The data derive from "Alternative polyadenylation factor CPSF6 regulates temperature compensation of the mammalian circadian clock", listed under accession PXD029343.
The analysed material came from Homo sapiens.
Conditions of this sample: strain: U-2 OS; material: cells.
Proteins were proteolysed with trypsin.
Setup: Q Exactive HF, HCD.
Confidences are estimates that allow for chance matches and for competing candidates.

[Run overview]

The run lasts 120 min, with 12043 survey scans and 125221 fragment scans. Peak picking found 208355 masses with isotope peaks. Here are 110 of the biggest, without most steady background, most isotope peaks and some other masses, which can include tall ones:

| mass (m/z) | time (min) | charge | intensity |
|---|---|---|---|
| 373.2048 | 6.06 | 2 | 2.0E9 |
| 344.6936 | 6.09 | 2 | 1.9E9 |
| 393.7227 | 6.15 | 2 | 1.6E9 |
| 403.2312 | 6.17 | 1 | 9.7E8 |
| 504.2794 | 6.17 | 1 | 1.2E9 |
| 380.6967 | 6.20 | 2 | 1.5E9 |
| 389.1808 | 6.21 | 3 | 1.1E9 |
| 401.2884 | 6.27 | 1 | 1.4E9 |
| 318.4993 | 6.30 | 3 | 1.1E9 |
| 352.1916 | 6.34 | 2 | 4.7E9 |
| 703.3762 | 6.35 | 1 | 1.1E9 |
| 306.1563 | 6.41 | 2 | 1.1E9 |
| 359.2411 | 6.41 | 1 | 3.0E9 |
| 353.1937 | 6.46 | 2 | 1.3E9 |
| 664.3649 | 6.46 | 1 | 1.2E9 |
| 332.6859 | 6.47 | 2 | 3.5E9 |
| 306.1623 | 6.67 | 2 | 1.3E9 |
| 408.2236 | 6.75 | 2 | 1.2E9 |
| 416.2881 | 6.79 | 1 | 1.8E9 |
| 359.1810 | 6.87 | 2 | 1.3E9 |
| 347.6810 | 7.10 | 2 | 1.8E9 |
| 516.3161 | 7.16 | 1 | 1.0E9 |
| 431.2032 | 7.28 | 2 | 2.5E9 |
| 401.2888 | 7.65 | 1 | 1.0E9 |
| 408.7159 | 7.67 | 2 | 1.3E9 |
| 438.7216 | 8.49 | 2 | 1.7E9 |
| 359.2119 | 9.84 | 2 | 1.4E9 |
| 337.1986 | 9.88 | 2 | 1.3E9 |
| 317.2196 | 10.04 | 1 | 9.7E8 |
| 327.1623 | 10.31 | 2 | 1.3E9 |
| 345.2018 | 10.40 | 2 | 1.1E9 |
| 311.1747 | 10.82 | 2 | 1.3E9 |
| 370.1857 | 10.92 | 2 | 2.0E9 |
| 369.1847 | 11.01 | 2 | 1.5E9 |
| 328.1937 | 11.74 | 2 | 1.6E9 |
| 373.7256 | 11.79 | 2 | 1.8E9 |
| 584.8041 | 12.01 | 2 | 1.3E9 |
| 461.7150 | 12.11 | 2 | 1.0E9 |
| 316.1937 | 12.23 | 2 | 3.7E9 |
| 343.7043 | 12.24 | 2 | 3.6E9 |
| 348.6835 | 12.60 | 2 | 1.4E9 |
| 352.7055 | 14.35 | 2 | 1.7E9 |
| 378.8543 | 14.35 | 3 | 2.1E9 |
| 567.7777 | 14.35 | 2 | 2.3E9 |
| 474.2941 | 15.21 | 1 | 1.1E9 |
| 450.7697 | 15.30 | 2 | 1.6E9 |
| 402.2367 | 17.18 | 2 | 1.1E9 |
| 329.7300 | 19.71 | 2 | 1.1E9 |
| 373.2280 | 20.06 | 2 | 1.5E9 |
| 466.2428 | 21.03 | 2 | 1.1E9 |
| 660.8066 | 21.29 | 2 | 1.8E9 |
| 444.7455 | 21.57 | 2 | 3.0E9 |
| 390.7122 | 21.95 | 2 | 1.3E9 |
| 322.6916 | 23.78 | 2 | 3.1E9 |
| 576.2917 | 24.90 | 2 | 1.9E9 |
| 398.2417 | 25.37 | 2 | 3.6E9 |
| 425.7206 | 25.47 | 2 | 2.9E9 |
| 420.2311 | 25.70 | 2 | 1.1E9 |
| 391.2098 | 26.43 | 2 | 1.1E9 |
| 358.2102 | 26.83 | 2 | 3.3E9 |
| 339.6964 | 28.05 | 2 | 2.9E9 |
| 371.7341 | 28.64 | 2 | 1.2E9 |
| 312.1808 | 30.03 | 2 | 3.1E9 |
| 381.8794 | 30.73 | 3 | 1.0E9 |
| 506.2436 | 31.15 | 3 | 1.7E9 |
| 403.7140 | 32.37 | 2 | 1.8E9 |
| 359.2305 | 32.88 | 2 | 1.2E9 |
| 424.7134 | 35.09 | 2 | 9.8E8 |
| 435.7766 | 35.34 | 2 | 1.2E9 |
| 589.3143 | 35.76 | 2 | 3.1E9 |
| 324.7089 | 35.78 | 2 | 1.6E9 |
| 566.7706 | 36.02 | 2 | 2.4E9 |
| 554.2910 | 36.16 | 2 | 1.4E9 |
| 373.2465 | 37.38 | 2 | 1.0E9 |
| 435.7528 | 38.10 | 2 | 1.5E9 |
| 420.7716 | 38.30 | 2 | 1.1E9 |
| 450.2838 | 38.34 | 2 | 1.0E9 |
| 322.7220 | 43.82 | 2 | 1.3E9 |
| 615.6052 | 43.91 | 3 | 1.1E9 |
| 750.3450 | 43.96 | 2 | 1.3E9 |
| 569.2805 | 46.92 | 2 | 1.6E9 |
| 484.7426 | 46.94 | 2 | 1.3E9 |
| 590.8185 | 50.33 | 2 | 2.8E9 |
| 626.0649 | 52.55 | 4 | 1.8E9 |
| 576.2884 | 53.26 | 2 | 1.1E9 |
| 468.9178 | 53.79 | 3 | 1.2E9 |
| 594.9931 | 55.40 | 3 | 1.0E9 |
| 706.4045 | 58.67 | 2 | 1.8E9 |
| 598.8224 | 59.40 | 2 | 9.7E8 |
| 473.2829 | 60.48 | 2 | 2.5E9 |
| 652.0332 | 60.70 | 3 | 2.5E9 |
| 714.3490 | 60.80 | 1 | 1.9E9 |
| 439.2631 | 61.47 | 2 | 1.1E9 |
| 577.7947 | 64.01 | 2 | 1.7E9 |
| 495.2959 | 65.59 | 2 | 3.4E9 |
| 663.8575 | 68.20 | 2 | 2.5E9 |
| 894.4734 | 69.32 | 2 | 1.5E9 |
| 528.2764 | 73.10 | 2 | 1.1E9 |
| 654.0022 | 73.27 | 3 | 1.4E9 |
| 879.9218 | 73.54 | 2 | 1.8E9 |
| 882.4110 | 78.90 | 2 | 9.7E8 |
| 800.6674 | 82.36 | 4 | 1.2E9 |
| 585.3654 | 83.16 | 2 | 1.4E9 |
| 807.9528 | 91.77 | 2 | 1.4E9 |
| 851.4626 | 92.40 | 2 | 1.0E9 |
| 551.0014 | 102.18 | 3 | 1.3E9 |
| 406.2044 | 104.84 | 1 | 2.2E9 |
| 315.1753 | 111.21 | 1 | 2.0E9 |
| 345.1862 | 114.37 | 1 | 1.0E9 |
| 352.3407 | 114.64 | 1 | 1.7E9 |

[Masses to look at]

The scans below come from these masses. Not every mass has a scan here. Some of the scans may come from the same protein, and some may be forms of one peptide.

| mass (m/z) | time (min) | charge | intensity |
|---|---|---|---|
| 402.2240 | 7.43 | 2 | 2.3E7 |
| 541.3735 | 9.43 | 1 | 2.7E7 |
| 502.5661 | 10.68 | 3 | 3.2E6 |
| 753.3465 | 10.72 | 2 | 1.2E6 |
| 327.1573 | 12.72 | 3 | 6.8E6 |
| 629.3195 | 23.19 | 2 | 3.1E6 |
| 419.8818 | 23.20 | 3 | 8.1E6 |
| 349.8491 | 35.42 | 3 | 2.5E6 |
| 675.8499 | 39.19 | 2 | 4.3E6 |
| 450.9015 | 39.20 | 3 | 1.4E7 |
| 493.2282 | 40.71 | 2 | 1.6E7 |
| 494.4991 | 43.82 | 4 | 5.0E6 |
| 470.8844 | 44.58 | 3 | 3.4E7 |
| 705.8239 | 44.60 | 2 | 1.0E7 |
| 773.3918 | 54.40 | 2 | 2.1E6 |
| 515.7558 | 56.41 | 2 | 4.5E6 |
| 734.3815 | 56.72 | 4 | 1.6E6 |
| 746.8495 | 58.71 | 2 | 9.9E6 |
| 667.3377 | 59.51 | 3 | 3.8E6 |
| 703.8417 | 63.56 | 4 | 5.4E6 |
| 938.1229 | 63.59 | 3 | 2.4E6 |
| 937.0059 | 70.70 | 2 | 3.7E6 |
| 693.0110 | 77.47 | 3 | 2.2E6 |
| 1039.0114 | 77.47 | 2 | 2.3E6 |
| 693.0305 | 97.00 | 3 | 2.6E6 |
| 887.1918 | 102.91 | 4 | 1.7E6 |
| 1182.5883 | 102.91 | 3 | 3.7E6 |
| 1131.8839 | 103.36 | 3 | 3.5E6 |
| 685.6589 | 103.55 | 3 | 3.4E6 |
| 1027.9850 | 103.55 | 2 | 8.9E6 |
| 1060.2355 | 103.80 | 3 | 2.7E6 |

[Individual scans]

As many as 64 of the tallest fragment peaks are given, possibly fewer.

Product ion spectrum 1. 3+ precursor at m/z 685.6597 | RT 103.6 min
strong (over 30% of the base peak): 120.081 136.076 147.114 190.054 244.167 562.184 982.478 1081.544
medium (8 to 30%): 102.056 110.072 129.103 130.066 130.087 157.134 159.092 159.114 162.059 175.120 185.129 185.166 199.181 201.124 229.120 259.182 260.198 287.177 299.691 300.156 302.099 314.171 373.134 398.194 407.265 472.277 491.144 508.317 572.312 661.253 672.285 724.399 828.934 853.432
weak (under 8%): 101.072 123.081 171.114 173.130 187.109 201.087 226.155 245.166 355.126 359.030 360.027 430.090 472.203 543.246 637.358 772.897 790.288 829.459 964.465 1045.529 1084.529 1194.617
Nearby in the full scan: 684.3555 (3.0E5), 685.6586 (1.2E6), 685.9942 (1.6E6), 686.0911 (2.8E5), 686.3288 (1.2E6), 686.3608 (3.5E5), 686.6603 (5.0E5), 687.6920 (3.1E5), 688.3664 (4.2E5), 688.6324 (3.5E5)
Candidate sequences:
#1 [Acetyl]-M[Oxidation]EGDAVEAIVEESETFIK (99%)
From: Transcriptional repressor CTCF (CTCF, P49711)
Peak assignments: 102.06 immonium E; 120.08 immonium F; 129.10 y1-H2O; 130.09 y1-NH3; 147.11 y1; 157.13 internal-AI-CO; 162.06 a1; 171.11 internal-AV; 185.13 internal-AI; 190.05 b1; 201.09 internal-EA; 201.12 internal-VE-CO; 229.12 internal-VE; 260.20 y2; 300.16 internal-AVE; 302.10 internal-EGD; 314.17 internal-EAI; 373.13 internal-EGDA; 407.27 y3; 491.14 b4; 508.32 y4; 562.18 b5; 637.36 y5; 661.25 b6; 790.29 b7; 853.43 y7; 964.47 y8-H2O; 982.48 y8; 1081.54 y9; 1194.62 y10

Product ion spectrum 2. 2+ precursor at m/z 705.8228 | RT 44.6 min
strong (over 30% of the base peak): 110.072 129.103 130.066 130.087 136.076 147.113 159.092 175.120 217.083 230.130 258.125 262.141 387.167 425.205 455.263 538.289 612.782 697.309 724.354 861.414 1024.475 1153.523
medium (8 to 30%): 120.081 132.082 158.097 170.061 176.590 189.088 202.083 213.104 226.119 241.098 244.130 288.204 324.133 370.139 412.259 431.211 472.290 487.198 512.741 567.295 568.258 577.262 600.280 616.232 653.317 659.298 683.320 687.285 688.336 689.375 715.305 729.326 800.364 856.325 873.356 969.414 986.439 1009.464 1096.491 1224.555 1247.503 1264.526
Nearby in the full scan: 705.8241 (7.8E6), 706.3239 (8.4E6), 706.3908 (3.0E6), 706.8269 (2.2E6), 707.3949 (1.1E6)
Candidate sequences:
#1 WAEYHADIYDK (99%)
From: 14 kDa phosphohistidine phosphatase (PHPT1, Q9NRX4)
Peak assignments: 110.07 immonium H; 129.10 y1-H2O; 130.09 y1-NH3; 136.08 immonium Y; 147.11 y1; 159.09 immonium W; 230.13 a2; 244.13 y2-H2O; 258.13 b2; 262.14 y2; 324.13 internal-HAD; 387.17 b3; 425.21 y3; 431.21 y7^2+; 487.20 internal-YHAD; 512.74 y8^2+; 538.29 y4; 568.26 y9-H2O^2+; 577.26 y9^2+; 612.78 y10^2+; 653.32 y5; 659.30 a5; 687.29 b5; 697.31 precursor-NH3^2+; 724.35 y6; 861.41 y7; 873.36 b7; 986.44 b8; 1024.48 y8; 1153.52 y9; 1224.56 y10; 1264.53 b10

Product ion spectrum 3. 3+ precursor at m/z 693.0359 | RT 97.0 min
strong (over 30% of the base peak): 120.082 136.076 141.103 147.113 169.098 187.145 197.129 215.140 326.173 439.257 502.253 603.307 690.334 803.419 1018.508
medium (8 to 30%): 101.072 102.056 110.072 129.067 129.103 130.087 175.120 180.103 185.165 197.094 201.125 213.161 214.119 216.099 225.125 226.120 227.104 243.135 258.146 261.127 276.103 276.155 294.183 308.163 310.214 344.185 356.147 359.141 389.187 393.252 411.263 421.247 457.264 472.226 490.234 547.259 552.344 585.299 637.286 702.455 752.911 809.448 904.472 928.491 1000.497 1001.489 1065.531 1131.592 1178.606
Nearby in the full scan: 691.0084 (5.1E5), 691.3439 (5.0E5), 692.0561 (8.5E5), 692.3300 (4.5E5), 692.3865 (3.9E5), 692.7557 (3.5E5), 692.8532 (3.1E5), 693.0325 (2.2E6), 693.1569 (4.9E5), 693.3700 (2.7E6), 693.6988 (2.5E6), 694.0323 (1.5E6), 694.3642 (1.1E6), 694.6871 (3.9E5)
Candidate sequences:
#1 EITLLM[Oxidation]QTLNTLSTPEEK (99%)
From: Alpha-taxilin (TXLNA, P40222)
Peak assignments: 101.07 immonium Q; 102.06 a1; 129.10 y1-H2O; 130.09 y1-NH3; 147.11 y1; 201.13 internal-LS; 215.14 a2; 216.10 internal-NT; 225.13 b2-H2O; 227.10 internal-PE; 243.14 b2; 258.15 y2-H2O; 261.13 internal-LM[Oxidation]; 276.10 internal-M[Oxidation]Q; 276.16 y2; 326.17 b3-H2O; 344.19 b3; 356.15 internal-PEE; 389.19 internal-LM[Oxidation]Q; 439.26 b4-H2O; 457.26 b4; 490.23 internal-LM[Oxidation]QT; 502.25 y4; 552.34 b5-H2O; 603.31 y5; 690.33 y6; 803.42 y7; 904.47 y8; 928.49 b8-H2O; 1000.50 y9-H2O; 1001.49 y9-NH3; 1018.51 y9; 1131.59 y10

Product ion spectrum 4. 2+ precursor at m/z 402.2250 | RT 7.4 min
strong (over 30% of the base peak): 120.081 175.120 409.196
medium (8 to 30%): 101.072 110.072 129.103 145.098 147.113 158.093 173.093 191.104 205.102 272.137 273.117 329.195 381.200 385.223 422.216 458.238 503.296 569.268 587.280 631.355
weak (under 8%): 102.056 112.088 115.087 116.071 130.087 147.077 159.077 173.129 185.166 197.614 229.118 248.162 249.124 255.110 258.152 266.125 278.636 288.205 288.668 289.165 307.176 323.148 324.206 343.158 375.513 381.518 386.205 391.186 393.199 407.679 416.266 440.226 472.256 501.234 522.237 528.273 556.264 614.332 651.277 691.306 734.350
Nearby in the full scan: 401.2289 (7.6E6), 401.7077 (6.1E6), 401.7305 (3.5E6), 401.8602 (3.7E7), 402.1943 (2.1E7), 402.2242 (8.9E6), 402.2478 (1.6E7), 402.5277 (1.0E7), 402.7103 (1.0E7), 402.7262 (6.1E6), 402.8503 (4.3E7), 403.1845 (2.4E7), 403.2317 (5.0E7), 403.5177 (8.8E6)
Candidate sequences:
#1 TAQSGALR (99%)
From: Alpha-taxilin (TXLNA, P40222)
Peak assignments: 101.07 immonium Q; 112.09 immonium R-NH3; 145.10 a2; 158.09 y1-NH3; 173.09 b2; 175.12 y1; 288.21 y2; 307.18 y6-H2O^2+; 416.27 y4; 503.30 y5; 614.33 y6-NH3; 631.36 y6

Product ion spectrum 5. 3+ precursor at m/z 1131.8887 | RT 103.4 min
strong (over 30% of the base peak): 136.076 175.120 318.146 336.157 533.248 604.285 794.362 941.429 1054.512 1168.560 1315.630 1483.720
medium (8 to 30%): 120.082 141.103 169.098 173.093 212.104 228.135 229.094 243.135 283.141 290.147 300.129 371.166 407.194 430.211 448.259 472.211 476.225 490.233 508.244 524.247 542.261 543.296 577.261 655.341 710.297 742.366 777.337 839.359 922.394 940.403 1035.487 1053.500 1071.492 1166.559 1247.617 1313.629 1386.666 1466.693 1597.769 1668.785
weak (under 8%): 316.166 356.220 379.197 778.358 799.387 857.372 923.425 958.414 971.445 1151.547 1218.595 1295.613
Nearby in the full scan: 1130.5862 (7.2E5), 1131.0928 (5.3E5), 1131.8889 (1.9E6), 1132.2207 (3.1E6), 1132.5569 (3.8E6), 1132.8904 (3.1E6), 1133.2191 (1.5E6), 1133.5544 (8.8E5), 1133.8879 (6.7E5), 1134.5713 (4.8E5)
Candidate sequences:
#1 ATYATSDFTLLELNNAANPAFNLFW[Trp->Kynurenin]AGWDR (90%)
From: Protease 1 (P15636, Achromobacter lyticus), a common contaminant
Peak assignments: 120.08 immonium F; 136.08 immonium Y; 141.10 internal-PA-CO; 169.10 internal-PA; 173.09 b2; 175.12 y1; 212.10 internal-NP; 228.14 internal-LN; 229.09 internal-NN; 243.14 internal-LE; 283.14 internal-ANP; 290.15 y2; 316.17 internal-PAF; 318.15 b3-H2O; 336.16 b3; 356.22 internal-LLE; 371.17 internal-NNAA; 379.20 a4; 407.19 b4; 430.21 internal-NPAF; 476.23 y3; 490.23 b5-H2O; 508.24 b5; 533.25 y4; 543.30 internal-PAFNL; 577.26 b6-H2O; 604.29 y5; 710.30 b7; 742.37 y12^2+; 777.34 y6-NH3; 794.36 y6; 799.39 y13^2+; 839.36 b8-H2O; 857.37 b8; 923.43 y7-H2O; 940.40 b9-H2O; 941.43 y7; 958.41 b9; 1053.50 b10-H2O; 1054.51 y8; 1071.49 b10; 1168.56 y9; 1295.61 b12-H2O; 1313.63 b12; 1315.63 y10; 1386.67 y11; 1466.69 y12-NH3; 1483.72 y12; 1597.77 y13; 1668.79 y14

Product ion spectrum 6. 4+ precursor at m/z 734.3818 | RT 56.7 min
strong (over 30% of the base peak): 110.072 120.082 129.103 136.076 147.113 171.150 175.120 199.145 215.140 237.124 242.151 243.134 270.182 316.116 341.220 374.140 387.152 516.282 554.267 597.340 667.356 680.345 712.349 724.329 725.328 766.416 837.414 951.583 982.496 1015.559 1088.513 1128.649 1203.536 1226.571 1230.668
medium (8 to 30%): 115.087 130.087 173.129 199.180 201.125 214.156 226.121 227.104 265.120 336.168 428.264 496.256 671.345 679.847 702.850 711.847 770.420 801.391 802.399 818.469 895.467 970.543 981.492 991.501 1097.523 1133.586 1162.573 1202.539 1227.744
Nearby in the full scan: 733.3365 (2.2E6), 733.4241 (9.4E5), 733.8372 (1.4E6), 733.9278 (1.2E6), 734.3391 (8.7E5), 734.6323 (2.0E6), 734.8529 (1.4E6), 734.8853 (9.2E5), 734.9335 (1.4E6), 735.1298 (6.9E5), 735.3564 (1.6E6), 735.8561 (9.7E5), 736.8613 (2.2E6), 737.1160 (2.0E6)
Candidate sequences:
#1 VVAAPQRPGTEPQPEM[Oxidation]PDTVLQSETLK (90%)
From: Mitochondrial proton/calcium exchanger protein (LETM1, O95202)
Peak assignments: 129.10 y1-H2O; 130.09 y1-NH3; 147.11 y1; 171.15 a2; 199.15 b2; 242.15 internal-VAA; 270.18 b3; 341.22 b4; 374.14 internal-PEM[Oxidation]; 680.35 y12-H2O^2+; 802.40 y14^2+; 818.47 y7; 1230.67 y11
Probable second peptide in the scan: IEEDSEVLM[Oxidation]M[Oxidation]IK, 2+, precursor 734.86. Ions: 243.13 b2; 554.27 y4; 667.36 y5; 895.47 y7; 982.50 y8; 1097.52 y9; 1226.57 y10

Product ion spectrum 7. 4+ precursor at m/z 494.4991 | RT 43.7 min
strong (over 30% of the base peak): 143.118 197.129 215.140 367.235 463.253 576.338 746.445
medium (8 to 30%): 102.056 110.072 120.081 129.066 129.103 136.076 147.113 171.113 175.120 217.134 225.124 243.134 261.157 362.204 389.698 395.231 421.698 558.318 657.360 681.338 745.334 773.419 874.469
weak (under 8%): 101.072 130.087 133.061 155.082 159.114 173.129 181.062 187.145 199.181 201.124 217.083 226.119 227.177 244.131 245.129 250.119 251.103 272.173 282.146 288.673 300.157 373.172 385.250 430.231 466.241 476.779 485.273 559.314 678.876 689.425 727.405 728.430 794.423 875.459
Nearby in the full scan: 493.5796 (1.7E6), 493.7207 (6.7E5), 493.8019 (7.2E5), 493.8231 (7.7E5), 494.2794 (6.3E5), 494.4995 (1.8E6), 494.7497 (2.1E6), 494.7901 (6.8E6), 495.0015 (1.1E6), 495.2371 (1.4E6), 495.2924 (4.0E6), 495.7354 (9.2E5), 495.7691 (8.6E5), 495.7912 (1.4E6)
Candidate sequences:
#1 DQN[Deamidated]YPGAIAIHHPNVAEK (75%)
#2 DQ[Deamidated]NYPGAIAIHHPNVAEK (10%)
#3 something else (15%)
From: Protease 1 (P15636, Achromobacter lyticus), a common contaminant
Peak assignments (top candidate): 101.07 immonium Q; 102.06 immonium E; 110.07 immonium H; 129.10 y1-H2O; 130.09 y1-NH3; 136.08 immonium Y; 147.11 y1; 466.24 y8^2+; 485.27 y14^3+; 657.36 y6; 678.88 y13^2+; 727.41 y14^2+; 794.42 y7

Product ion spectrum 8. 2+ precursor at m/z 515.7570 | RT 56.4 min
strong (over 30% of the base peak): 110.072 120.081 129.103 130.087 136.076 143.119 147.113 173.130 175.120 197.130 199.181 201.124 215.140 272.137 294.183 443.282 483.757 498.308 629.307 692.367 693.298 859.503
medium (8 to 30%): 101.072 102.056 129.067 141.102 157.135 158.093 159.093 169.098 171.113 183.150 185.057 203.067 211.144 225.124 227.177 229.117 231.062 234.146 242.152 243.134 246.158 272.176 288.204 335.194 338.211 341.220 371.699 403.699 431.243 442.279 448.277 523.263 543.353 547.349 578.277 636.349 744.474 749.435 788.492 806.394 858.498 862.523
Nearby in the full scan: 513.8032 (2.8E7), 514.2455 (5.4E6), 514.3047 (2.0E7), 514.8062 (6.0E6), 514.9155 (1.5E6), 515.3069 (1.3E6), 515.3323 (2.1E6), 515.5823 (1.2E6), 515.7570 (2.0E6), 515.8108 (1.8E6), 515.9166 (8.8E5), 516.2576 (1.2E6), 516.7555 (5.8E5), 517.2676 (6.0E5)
Candidate sequences:
#1 [Gln->pyro-Glu]-QLLDM[Oxidation]HFK (99%)
From: Transcriptional repressor CTCF (CTCF, P49711)
Peak assignments: 101.07 immonium Q; 110.07 immonium H; 120.08 immonium F; 129.10 y1-H2O; 130.09 y1-NH3; 147.11 y1; 197.13 a2; 225.12 b2; 294.18 y2; 338.21 b3; 371.70 y6-CH4SO^2+; 403.70 y6^2+; 431.24 y3; 483.76 precursor-CH4SO^2+; 578.28 y4; 629.31 y5-CH4SO; 693.30 y5; 806.39 y6

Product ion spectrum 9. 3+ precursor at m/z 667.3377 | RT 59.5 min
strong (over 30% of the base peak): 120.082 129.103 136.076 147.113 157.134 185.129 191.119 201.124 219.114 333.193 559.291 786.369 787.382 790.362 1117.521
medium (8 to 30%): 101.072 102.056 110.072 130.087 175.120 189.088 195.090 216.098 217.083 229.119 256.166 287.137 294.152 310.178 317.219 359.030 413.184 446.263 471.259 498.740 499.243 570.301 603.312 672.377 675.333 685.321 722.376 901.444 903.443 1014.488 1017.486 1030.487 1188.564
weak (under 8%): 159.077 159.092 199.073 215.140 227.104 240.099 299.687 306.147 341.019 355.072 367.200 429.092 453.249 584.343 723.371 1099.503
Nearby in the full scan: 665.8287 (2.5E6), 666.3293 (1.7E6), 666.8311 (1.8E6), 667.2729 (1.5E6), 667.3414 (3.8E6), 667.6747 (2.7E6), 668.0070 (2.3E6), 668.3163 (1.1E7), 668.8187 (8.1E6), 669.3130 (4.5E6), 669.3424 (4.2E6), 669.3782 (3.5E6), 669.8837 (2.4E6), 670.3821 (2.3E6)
Candidate sequences:
#1 ALASQIAAEQNLDNDEGLK (99%)
From: Programmed cell death 6-interacting protein (PDCD6IP, Q8WUM4)
Peak assignments: 101.07 immonium Q; 102.06 immonium E; 129.10 y1-H2O; 130.09 y1-NH3; 147.11 y1; 157.13 a2; 185.13 b2; 256.17 b3; 287.14 internal-ASQ; 317.22 y3; 446.26 y4; 453.25 b5-H2O; 471.26 b5; 584.34 b6; 675.33 y6; 790.36 y7; 903.44 y8; 1017.49 y9

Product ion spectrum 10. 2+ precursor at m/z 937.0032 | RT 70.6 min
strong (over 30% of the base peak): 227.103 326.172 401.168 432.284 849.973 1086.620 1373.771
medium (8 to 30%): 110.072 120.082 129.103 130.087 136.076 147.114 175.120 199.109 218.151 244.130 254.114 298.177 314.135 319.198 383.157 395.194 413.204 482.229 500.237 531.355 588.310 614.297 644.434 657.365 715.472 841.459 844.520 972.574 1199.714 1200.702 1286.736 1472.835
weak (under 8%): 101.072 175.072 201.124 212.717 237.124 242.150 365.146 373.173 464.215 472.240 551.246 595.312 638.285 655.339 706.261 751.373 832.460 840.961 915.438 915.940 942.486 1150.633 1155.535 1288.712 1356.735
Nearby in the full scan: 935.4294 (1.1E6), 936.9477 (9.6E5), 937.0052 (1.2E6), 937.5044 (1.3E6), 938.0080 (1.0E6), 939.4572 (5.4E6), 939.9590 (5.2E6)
Candidate sequences:
#1 SSPEVSSINQEALVLTAK (99%)
From: Chromatin accessibility complex protein 1 (CHRAC1, Q9NRG0)
Peak assignments: 101.07 immonium Q; 129.10 y1-H2O; 130.09 y1-NH3; 147.11 y1; 175.07 b2; 199.11 internal-PE-CO; 201.12 y2-NH3; 218.15 y2; 227.10 internal-PE; 244.13 a3; 254.11 b3-H2O; 314.14 internal-SPE; 319.20 y3; 326.17 internal-PEV; 373.17 a4; 383.16 b4-H2O; 401.17 b4; 413.20 internal-SPEV; 432.28 y4; 472.24 a5; 482.23 b5-H2O; 500.24 b5; 531.36 y5; 644.43 y6; 715.47 y7; 840.96 y16-H2O^2+; 841.46 y16-NH3^2+; 844.52 y8; 849.97 y16^2+; 972.57 y9; 1086.62 y10; 1199.71 y11; 1286.74 y12; 1356.74 y13-NH3; 1373.77 y13; 1472.84 y14

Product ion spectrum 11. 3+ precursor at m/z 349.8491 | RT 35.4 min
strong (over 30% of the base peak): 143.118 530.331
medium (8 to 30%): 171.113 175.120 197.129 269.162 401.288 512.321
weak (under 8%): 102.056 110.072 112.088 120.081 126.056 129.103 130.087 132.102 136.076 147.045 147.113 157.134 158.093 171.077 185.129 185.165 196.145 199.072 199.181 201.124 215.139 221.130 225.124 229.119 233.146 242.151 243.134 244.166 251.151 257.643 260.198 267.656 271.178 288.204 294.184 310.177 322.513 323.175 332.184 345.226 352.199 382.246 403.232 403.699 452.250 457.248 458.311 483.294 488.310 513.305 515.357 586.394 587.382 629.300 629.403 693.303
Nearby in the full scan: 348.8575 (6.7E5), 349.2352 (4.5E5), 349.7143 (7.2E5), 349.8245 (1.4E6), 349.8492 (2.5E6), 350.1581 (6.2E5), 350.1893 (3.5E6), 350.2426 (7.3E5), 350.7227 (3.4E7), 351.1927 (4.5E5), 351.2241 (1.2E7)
Relative to scan 8, the neutral mass is about 17.03 Da heavier. The peaks in common include scan 8's y1, y2, y5 and y6^2+. Moved by the same mass: that scan's b2 to 242.15.
Candidate sequences:
#1 QLLDM[Oxidation]HFK (90%)
From: Transcriptional repressor CTCF (CTCF, P49711)
Peak assignments: 110.07 immonium H; 120.08 immonium F; 129.10 y1-H2O; 130.09 y1-NH3; 147.11 y1; 225.12 b2-NH3; 242.15 b2; 294.18 y2; 403.70 y6^2+; 452.25 b4-H2O; 693.30 y5

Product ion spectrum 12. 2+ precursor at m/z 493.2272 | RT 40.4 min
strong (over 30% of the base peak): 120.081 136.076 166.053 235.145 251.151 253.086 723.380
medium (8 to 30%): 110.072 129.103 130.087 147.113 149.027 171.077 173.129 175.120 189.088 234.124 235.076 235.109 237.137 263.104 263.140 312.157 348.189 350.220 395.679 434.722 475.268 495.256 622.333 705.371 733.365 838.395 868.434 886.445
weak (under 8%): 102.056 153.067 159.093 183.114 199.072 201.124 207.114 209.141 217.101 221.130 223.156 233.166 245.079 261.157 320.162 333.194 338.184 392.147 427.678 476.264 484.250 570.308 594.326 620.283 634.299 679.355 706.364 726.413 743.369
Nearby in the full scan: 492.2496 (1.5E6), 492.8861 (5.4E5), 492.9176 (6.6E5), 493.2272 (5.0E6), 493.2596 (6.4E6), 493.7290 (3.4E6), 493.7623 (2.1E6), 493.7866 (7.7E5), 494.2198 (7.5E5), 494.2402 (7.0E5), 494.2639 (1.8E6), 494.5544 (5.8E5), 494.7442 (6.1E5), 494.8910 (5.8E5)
Candidate sequences:
#1 IHVYGYSM[Oxidation] (99%)
From: 14 kDa phosphohistidine phosphatase (PHPT1, Q9NRX4)
Peak assignments: 102.06 y1-CH4SO; 110.07 immonium H; 136.08 immonium Y; 166.05 y1; 189.09 y2-CH4SO; 223.16 a2; 235.08 y2-H2O; 251.15 b2; 253.09 y2; 320.16 internal-VYG; 350.22 b3; 427.68 y7-H2O^2+; 570.31 b5; 705.37 a6; 733.37 b6

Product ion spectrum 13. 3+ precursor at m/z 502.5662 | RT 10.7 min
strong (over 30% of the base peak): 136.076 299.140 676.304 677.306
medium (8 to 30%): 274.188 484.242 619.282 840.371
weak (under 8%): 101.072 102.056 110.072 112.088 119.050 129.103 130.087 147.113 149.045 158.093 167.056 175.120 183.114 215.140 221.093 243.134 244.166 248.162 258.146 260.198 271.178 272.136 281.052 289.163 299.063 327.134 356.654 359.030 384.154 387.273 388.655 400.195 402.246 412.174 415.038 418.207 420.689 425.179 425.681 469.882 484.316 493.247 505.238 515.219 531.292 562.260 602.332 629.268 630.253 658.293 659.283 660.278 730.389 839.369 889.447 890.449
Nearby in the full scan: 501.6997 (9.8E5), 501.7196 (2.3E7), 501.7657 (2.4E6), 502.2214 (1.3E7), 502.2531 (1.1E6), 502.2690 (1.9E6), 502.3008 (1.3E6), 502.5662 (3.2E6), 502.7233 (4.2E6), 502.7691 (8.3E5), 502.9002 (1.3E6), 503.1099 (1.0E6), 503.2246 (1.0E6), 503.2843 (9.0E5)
Candidate sequences:
#1 RDQDNM[Oxidation]QAELNR (90%)
From: Kinesin-1 heavy chain (KIF5B, P33176)
Peak assignments: 101.07 immonium Q; 102.06 immonium E; 112.09 immonium R-NH3; 158.09 y1-NH3; 175.12 y1; 272.14 b2; 289.16 y2; 388.66 b6^2+; 400.20 b3; 402.25 y3; 515.22 b4; 531.29 y4; 602.33 y5; 629.27 b5; 730.39 y6

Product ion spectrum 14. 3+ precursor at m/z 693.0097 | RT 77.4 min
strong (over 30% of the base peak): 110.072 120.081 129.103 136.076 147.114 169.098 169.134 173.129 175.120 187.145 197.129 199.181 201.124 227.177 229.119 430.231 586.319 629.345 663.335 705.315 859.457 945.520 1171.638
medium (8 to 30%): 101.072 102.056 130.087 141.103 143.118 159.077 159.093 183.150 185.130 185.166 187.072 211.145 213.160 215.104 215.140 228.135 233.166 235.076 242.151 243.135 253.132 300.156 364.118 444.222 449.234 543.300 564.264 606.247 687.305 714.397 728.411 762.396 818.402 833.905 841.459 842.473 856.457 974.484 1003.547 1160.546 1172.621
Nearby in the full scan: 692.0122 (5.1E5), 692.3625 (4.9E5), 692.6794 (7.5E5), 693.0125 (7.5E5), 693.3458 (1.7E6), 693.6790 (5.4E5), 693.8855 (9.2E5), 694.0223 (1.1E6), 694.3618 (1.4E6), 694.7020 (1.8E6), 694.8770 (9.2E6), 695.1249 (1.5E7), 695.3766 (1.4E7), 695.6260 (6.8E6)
Candidate sequences:
#1 SM[Oxidation]EIEVLVDADPVVDSSQK (99%)
From: Cytosolic acyl coenzyme A thioester hydrolase (ACOT7, O00154)
Peak assignments: 101.07 immonium Q; 102.06 immonium E; 129.10 y1-H2O; 130.09 y1-NH3; 147.11 y1; 235.08 b2; 364.12 b3; 430.23 y8^2+; 449.23 y4; 564.26 y5; 606.25 b5; 663.34 y6; 687.31 b6-H2O; 705.32 b6; 762.40 y7; 818.40 b7; 859.46 y8; 974.48 y9; 1160.55 y11
Probable second peptide in the scan: TLPAFQVPYPPR, 2+, precursor 693.39. Ions: 175.12 y1; 215.14 b2; 629.35 y5; 728.41 y6; 1003.55 y8; 1171.64 y10

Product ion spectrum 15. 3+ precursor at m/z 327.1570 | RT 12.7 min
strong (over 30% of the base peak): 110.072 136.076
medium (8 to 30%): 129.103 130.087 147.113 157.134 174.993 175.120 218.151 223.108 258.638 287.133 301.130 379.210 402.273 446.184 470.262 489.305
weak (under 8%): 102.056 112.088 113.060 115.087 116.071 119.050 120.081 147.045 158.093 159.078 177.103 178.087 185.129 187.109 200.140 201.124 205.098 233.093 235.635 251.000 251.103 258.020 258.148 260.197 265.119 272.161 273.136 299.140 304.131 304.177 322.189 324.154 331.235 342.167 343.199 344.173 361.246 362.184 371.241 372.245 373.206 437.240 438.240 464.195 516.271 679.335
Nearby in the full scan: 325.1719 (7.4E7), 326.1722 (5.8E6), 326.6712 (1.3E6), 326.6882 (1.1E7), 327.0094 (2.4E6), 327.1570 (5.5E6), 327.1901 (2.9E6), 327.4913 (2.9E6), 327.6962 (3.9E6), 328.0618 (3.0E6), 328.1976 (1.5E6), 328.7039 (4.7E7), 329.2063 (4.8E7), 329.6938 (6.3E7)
Candidate sequences:
#1 HYYHGFR (99%)
From: Mitochondrial proton/calcium exchanger protein (LETM1, O95202)
Peak assignments: 110.07 immonium H; 112.09 immonium R-NH3; 120.08 immonium F; 136.08 immonium Y; 158.09 y1-NH3; 175.12 y1; 177.10 internal-GF-CO; 205.10 internal-GF; 258.64 y4^2+; 273.14 a2; 301.13 b2; 304.18 y2-H2O; 322.19 y2; 362.18 y3-NH3; 379.21 y3; 446.18 b3-H2O; 464.20 b3; 516.27 y4; 679.34 y5

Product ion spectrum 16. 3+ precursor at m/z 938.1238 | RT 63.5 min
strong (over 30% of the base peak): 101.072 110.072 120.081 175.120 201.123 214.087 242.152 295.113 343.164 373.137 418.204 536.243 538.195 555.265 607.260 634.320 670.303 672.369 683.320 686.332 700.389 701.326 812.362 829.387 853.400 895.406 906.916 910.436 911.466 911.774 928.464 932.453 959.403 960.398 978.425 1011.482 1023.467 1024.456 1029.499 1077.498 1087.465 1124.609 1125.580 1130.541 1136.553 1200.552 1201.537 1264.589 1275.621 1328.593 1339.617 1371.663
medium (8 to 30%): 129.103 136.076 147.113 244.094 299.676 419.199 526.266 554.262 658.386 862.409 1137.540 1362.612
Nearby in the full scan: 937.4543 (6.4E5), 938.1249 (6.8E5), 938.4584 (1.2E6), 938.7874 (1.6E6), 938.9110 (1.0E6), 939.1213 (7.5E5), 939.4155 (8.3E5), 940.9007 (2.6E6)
Candidate sequences:
#1 EVTSHFQVTLNDIQLQM[Oxidation]EQHNER (99%)
From: Alpha-taxilin (TXLNA, P40222)
Peak assignments: 101.07 immonium Q; 110.07 immonium H; 120.08 immonium F; 175.12 y1; 201.12 a2; 343.16 internal-LND; 418.20 y3; 526.27 a5; 536.24 b5-H2O; 554.26 b5; 555.27 y4; 683.32 y5; 686.33 b12^2+; 701.33 b6; 812.36 y6; 829.39 b7; 895.41 y7-CH4SO; 910.44 b8-H2O; 928.46 b8; 932.45 precursor-NH3^3+; 959.40 y7; 960.40 y7 M+1; 1011.48 b9-H2O; 1023.47 y8-CH4SO; 1029.50 b9; 1087.47 y8; 1125.58 b10-NH3; 1136.55 y9-CH4SO; 1200.55 y9; 1328.59 y10; 1371.66 b12
Probable second peptide in the scan: FM[Oxidation]QDPM[Oxidation]EIFVDDETK, 2+, precursor 938.90. Ions: 147.11 y1; 295.11 b2; 538.20 b4; 607.26 y5; 853.40 y7; 1339.62 y11

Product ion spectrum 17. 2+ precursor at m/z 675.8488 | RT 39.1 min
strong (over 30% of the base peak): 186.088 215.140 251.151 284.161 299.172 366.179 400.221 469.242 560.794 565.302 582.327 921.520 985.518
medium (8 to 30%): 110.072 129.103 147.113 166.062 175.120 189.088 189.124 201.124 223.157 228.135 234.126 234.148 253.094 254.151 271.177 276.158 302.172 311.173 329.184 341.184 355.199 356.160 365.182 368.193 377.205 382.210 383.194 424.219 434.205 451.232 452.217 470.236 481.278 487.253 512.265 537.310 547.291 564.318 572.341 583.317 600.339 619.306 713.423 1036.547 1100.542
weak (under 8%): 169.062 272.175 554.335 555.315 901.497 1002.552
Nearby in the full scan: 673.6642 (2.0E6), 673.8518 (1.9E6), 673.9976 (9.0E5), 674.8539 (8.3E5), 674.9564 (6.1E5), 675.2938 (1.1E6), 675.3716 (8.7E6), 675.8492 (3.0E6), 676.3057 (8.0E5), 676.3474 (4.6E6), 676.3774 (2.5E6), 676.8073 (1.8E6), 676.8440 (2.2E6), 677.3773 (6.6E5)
Candidate sequences:
#1 LHDPEGM[Oxidation]GIIPR (90%)
From: Kinesin-1 heavy chain (KIF5B, P33176)
Peak assignments: 110.07 immonium H; 175.12 y1; 223.16 a2; 251.15 b2; 272.18 y2; 366.18 b3; 619.31 y11^2+; 921.52 y9-CH4SO; 985.52 y9; 1036.55 y10-CH4SO; 1100.54 y10

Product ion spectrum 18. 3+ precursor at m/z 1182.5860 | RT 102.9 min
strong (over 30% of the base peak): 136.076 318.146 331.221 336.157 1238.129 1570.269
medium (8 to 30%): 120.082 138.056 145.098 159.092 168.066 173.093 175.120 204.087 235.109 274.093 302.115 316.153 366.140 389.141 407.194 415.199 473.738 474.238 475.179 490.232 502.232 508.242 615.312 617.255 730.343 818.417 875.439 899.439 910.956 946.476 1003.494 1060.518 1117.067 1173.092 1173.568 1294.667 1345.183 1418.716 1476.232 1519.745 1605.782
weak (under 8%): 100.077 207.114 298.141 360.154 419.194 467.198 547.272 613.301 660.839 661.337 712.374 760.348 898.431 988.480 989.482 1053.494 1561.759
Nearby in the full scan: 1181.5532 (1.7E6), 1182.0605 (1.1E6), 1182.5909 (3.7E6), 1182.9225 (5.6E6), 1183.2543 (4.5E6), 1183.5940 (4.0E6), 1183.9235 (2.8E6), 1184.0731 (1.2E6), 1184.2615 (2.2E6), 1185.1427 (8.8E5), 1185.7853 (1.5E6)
Against scan 5, this peptide measures about 152.09 Da heavier. The peaks in common include that scan's b2, b3, b4, b5 and y1. Shifted by that mass, divided by the ion's charge: scan 5's y12^2+ to 818.42 (y13^2+ here), y13^2+ to 875.44 (y14^2+ here).
Candidate sequences:
#1 ATYATSDFTLLELNNAANPAFNLFWAGWDRR (99%)
From: Protease 1 (P15636, Achromobacter lyticus), a common contaminant
Peak assignments: 120.08 immonium F; 136.08 immonium Y; 145.10 a2; 159.09 immonium W; 173.09 b2; 175.12 y1; 207.11 internal-YA-CO; 235.11 internal-YA; 302.12 internal-WD; 318.15 b3-H2O; 331.22 y2; 336.16 b3; 407.19 b4; 473.74 y7^2+; 490.23 b5-H2O; 508.24 b5; 547.27 y8^2+; 660.84 y10^2+; 661.34 y10^2+ M+1; 818.42 y13^2+; 875.44 y14^2+; 910.96 y15^2+; 946.48 y7; 1003.49 y17^2+; 1053.49 b10-H2O; 1060.52 y18^2+; 1117.07 y19^2+; 1238.13 y21^2+; 1294.67 y22^2+; 1345.18 y23^2+; 1418.72 y24^2+; 1476.23 y25^2+; 1519.75 y26^2+; 1561.76 y27-NH3^2+; 1570.27 y27^2+; 1605.78 y28^2+

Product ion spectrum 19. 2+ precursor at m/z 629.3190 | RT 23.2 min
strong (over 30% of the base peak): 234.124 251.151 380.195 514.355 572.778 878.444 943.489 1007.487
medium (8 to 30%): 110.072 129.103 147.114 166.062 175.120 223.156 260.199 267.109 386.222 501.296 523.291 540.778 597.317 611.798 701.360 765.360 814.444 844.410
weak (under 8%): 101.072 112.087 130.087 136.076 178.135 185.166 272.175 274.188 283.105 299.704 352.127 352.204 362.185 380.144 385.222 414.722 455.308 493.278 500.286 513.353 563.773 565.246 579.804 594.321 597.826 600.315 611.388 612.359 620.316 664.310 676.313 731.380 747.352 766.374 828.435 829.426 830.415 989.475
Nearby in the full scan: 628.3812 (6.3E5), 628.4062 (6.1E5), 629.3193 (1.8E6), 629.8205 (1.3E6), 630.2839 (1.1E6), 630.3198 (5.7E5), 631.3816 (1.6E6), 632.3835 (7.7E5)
Candidate sequences:
#1 LHELTVM[Oxidation]QDR (99%)
From: Kinesin-1 heavy chain (KIF5B, P33176)
Peak assignments: 101.07 immonium Q; 110.07 immonium H; 112.09 immonium R-NH3; 175.12 y1; 223.16 a2; 251.15 b2; 267.11 internal-HE; 362.19 b3-H2O; 380.20 b3; 493.28 b4; 540.78 y9-CH4SO^2+; 563.77 y9-H2O^2+; 565.25 y4; 572.78 y9^2+; 597.32 precursor-CH4SO^2+; 600.32 y5-CH4SO; 620.32 precursor-H2O^2+; 664.31 y5; 701.36 y6-CH4SO; 747.35 y6-H2O; 765.36 y6; 814.44 y7-CH4SO; 878.44 y7; 943.49 y8-CH4SO; 989.48 y8-H2O; 1007.49 y8

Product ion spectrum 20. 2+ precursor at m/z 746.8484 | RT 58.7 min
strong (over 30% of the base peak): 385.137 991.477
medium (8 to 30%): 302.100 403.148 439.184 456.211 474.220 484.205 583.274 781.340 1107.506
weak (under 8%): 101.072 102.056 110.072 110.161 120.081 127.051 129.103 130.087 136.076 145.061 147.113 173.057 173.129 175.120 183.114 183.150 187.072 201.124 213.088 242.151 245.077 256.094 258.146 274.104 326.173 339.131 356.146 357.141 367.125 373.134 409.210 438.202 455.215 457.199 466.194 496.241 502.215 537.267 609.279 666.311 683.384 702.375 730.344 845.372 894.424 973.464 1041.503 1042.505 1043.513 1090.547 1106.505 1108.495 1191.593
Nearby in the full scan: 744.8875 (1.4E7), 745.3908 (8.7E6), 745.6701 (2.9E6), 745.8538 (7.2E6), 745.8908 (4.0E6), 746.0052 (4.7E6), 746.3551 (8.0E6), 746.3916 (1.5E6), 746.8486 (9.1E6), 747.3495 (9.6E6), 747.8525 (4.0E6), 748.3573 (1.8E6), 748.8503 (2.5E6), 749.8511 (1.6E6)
Candidate sequences:
#1 N[Deamidated]GETVPIDEQFDK (99%)
From: Kinesin-1 heavy chain (KIF5B, P33176)
Peak assignments: 101.07 immonium Q; 102.06 immonium E; 120.08 immonium F; 129.10 y1-H2O; 130.09 y1-NH3; 145.06 a2; 147.11 y1; 173.06 b2; 173.13 internal-TV-CO; 183.11 internal-TV-H2O; 187.07 internal-GE; 201.12 internal-TV; 245.08 internal-DE; 274.10 a3; 302.10 b3; 326.17 internal-PID; 373.13 internal-DEQ; 385.14 b4-H2O; 403.15 b4; 409.21 y3; 455.22 internal-PIDE; 474.22 a5; 484.21 b5-H2O; 496.24 y8^2+; 502.22 b5; 537.27 y4; 583.27 internal-PIDEQ; 666.31 y5; 730.34 internal-PIDEQF; 781.34 y6; 894.42 y7; 973.46 y8-H2O; 991.48 y8; 1090.55 y9; 1191.59 y10

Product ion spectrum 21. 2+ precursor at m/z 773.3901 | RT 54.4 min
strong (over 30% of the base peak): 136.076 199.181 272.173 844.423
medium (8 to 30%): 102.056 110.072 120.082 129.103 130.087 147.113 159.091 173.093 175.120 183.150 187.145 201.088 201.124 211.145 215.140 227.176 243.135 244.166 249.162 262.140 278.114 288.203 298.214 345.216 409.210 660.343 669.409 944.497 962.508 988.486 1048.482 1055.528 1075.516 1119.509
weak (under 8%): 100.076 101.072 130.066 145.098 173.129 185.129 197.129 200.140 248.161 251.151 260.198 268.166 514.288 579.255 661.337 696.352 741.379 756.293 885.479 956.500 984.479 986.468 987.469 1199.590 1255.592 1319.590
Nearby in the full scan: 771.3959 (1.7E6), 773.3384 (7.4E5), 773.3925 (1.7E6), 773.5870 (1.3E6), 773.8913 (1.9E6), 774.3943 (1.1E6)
Candidate sequences:
#1 LLAEAGM[Oxidation]PSPEWTK (99%)
From: Pseudouridylate synthase TRUB1 (TRUB1, Q8WWH5)
Peak assignments: 102.06 immonium E; 129.10 y1-H2O; 130.09 y1-NH3; 147.11 y1; 159.09 immonium W; 199.18 a2; 227.18 b2; 248.16 y2; 298.21 b3; 660.34 y5; 844.42 y7; 984.48 y9-CH4SO; 1048.48 y9; 1119.51 y10; 1319.59 y12

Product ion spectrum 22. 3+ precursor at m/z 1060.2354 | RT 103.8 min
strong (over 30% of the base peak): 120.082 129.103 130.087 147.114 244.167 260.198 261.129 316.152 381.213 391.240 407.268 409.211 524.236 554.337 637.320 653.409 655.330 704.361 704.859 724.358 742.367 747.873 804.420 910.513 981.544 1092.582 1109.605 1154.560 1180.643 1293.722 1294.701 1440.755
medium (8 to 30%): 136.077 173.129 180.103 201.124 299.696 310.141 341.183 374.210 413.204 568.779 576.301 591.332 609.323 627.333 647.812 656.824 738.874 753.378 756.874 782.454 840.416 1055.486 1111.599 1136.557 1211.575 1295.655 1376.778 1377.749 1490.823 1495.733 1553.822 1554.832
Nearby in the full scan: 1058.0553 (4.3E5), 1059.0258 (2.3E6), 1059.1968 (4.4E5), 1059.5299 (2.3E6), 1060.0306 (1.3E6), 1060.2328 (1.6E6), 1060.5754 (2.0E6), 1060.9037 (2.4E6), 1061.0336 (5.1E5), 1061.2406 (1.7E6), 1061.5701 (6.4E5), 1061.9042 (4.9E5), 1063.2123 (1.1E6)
Candidate sequences:
#1 EPTVDISPDTVGTLSLIM[Oxidation]LAQAQEVFFLK (99%)
From: Programmed cell death 6-interacting protein (PDCD6IP, Q8WUM4)
Peak assignments: 120.08 immonium F; 129.10 y1-H2O; 130.09 y1-NH3; 147.11 y1; 173.13 internal-TV-CO; 201.12 internal-TV; 260.20 y2; 261.13 internal-IM[Oxidation]; 310.14 b3-H2O; 316.15 internal-TVD; 374.21 internal-LIM[Oxidation]; 407.27 y3; 409.21 b4-H2O; 413.20 internal-PTVD; 524.24 b5-H2O; 554.34 y4; 637.32 b6-H2O; 653.41 y5; 655.33 b6; 724.36 b7-H2O; 742.37 b7; 782.45 y6; 910.51 y7; 981.54 y8; 1055.49 b10; 1092.58 y9-NH3; 1109.61 y9; 1136.56 b11-H2O; 1154.56 b11; 1180.64 y10; 1211.58 b12; 1293.72 y11; 1440.76 y12; 1553.82 y13; 1554.83 y13 M+1

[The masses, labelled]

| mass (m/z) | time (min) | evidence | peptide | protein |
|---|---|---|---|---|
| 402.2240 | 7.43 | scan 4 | TAQSGALR | TXLNA |
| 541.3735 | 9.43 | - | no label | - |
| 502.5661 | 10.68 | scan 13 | RDQDNM[Oxidation]QAELNR | KIF5B |
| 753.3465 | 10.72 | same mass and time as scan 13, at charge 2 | RDQDNM[Oxidation]QAELNR | KIF5B |
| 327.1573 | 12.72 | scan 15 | HYYHGFR | LETM1 |
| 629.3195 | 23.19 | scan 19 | LHELTVM[Oxidation]QDR | KIF5B |
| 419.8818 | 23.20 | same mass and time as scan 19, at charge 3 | LHELTVM[Oxidation]QDR | KIF5B |
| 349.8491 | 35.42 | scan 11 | QLLDM[Oxidation]HFK | CTCF |
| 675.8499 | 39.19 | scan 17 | LHDPEGM[Oxidation]GIIPR | KIF5B |
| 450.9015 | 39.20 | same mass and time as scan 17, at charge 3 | LHDPEGM[Oxidation]GIIPR | KIF5B |
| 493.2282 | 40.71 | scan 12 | IHVYGYSM[Oxidation] | PHPT1 |
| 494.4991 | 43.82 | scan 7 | DQN[Deamidated]YPGAIAIHHPNVAEK (site uncertain) | Protease 1 (P15636) of Achromobacter lyticus, a contaminant |
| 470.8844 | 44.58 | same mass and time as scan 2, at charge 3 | WAEYHADIYDK | PHPT1 |
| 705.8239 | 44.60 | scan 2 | WAEYHADIYDK | PHPT1 |
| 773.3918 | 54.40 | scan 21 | LLAEAGM[Oxidation]PSPEWTK | TRUB1 |
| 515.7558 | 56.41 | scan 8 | [Gln->pyro-Glu]-QLLDM[Oxidation]HFK | CTCF |
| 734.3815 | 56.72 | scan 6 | VVAAPQRPGTEPQPEM[Oxidation]PDTVLQSETLK | LETM1 |
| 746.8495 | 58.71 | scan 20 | N[Deamidated]GETVPIDEQFDK | KIF5B |
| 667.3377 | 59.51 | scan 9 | ALASQIAAEQNLDNDEGLK | PDCD6IP |
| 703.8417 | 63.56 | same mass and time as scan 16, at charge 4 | EVTSHFQVTLNDIQLQM[Oxidation]EQHNER | TXLNA |
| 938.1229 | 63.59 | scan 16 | EVTSHFQVTLNDIQLQM[Oxidation]EQHNER | TXLNA |
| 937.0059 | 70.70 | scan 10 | SSPEVSSINQEALVLTAK | CHRAC1 |
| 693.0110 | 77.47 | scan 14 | SM[Oxidation]EIEVLVDADPVVDSSQK | ACOT7 |
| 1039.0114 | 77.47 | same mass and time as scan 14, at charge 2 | SM[Oxidation]EIEVLVDADPVVDSSQK | ACOT7 |
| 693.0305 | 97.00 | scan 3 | EITLLM[Oxidation]QTLNTLSTPEEK | TXLNA |
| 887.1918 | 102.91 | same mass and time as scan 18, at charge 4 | ATYATSDFTLLELNNAANPAFNLFWAGWDRR | Protease 1 (P15636) of Achromobacter lyticus, a contaminant |
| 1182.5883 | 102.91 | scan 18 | ATYATSDFTLLELNNAANPAFNLFWAGWDRR | Protease 1 (P15636) of Achromobacter lyticus, a contaminant |
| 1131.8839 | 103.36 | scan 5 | ATYATSDFTLLELNNAANPAFNLFW[Trp->Kynurenin]AGWDR | Protease 1 (P15636) of Achromobacter lyticus, a contaminant |
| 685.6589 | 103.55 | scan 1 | [Acetyl]-M[Oxidation]EGDAVEAIVEESETFIK | CTCF |
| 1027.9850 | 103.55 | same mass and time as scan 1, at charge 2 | [Acetyl]-M[Oxidation]EGDAVEAIVEESETFIK | CTCF |
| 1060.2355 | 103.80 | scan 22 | EPTVDISPDTVGTLSLIM[Oxidation]LAQAQEVFFLK | PDCD6IP |

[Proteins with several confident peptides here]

- Scans 1, 8 and 11: 2 peptides of Transcriptional repressor CTCF (CTCF, P49711). These scans cover residues 1-18 and 536-543 of its 727 residues.
- Scans 2 and 12: 2 peptides of 14 kDa phosphohistidine phosphatase (PHPT1, Q9NRX4). These scans cover residues 49-59 and 88-95 of its 125 residues.
- Scans 3, 4 and 16: 3 peptides of Alpha-taxilin (TXLNA, P40222). These scans cover residues 62-69, 171-188 and 272-294 of its 546 residues.
- Scans 5, 7 and 18: 3 peptides of Protease 1 (P15636, Achromobacter lyticus), a common contaminant. These scans cover residues 312-360 of its 653 residues.
- Scans 6 and 15: 2 peptides of Mitochondrial proton/calcium exchanger protein (LETM1, O95202). These scans cover residues 163-169 and 500-526 of its 739 residues.
- Scans 9 and 22: 2 peptides of Programmed cell death 6-interacting protein (PDCD6IP, Q8WUM4). These scans cover residues 129-147 and 174-202 of its 868 residues.
- Scans 13, 17, 19 and 20: 4 peptides of Kinesin-1 heavy chain (KIF5B, P33176). These scans cover residues 99-110, 370-382, 465-476 and 765-774 of its 963 residues.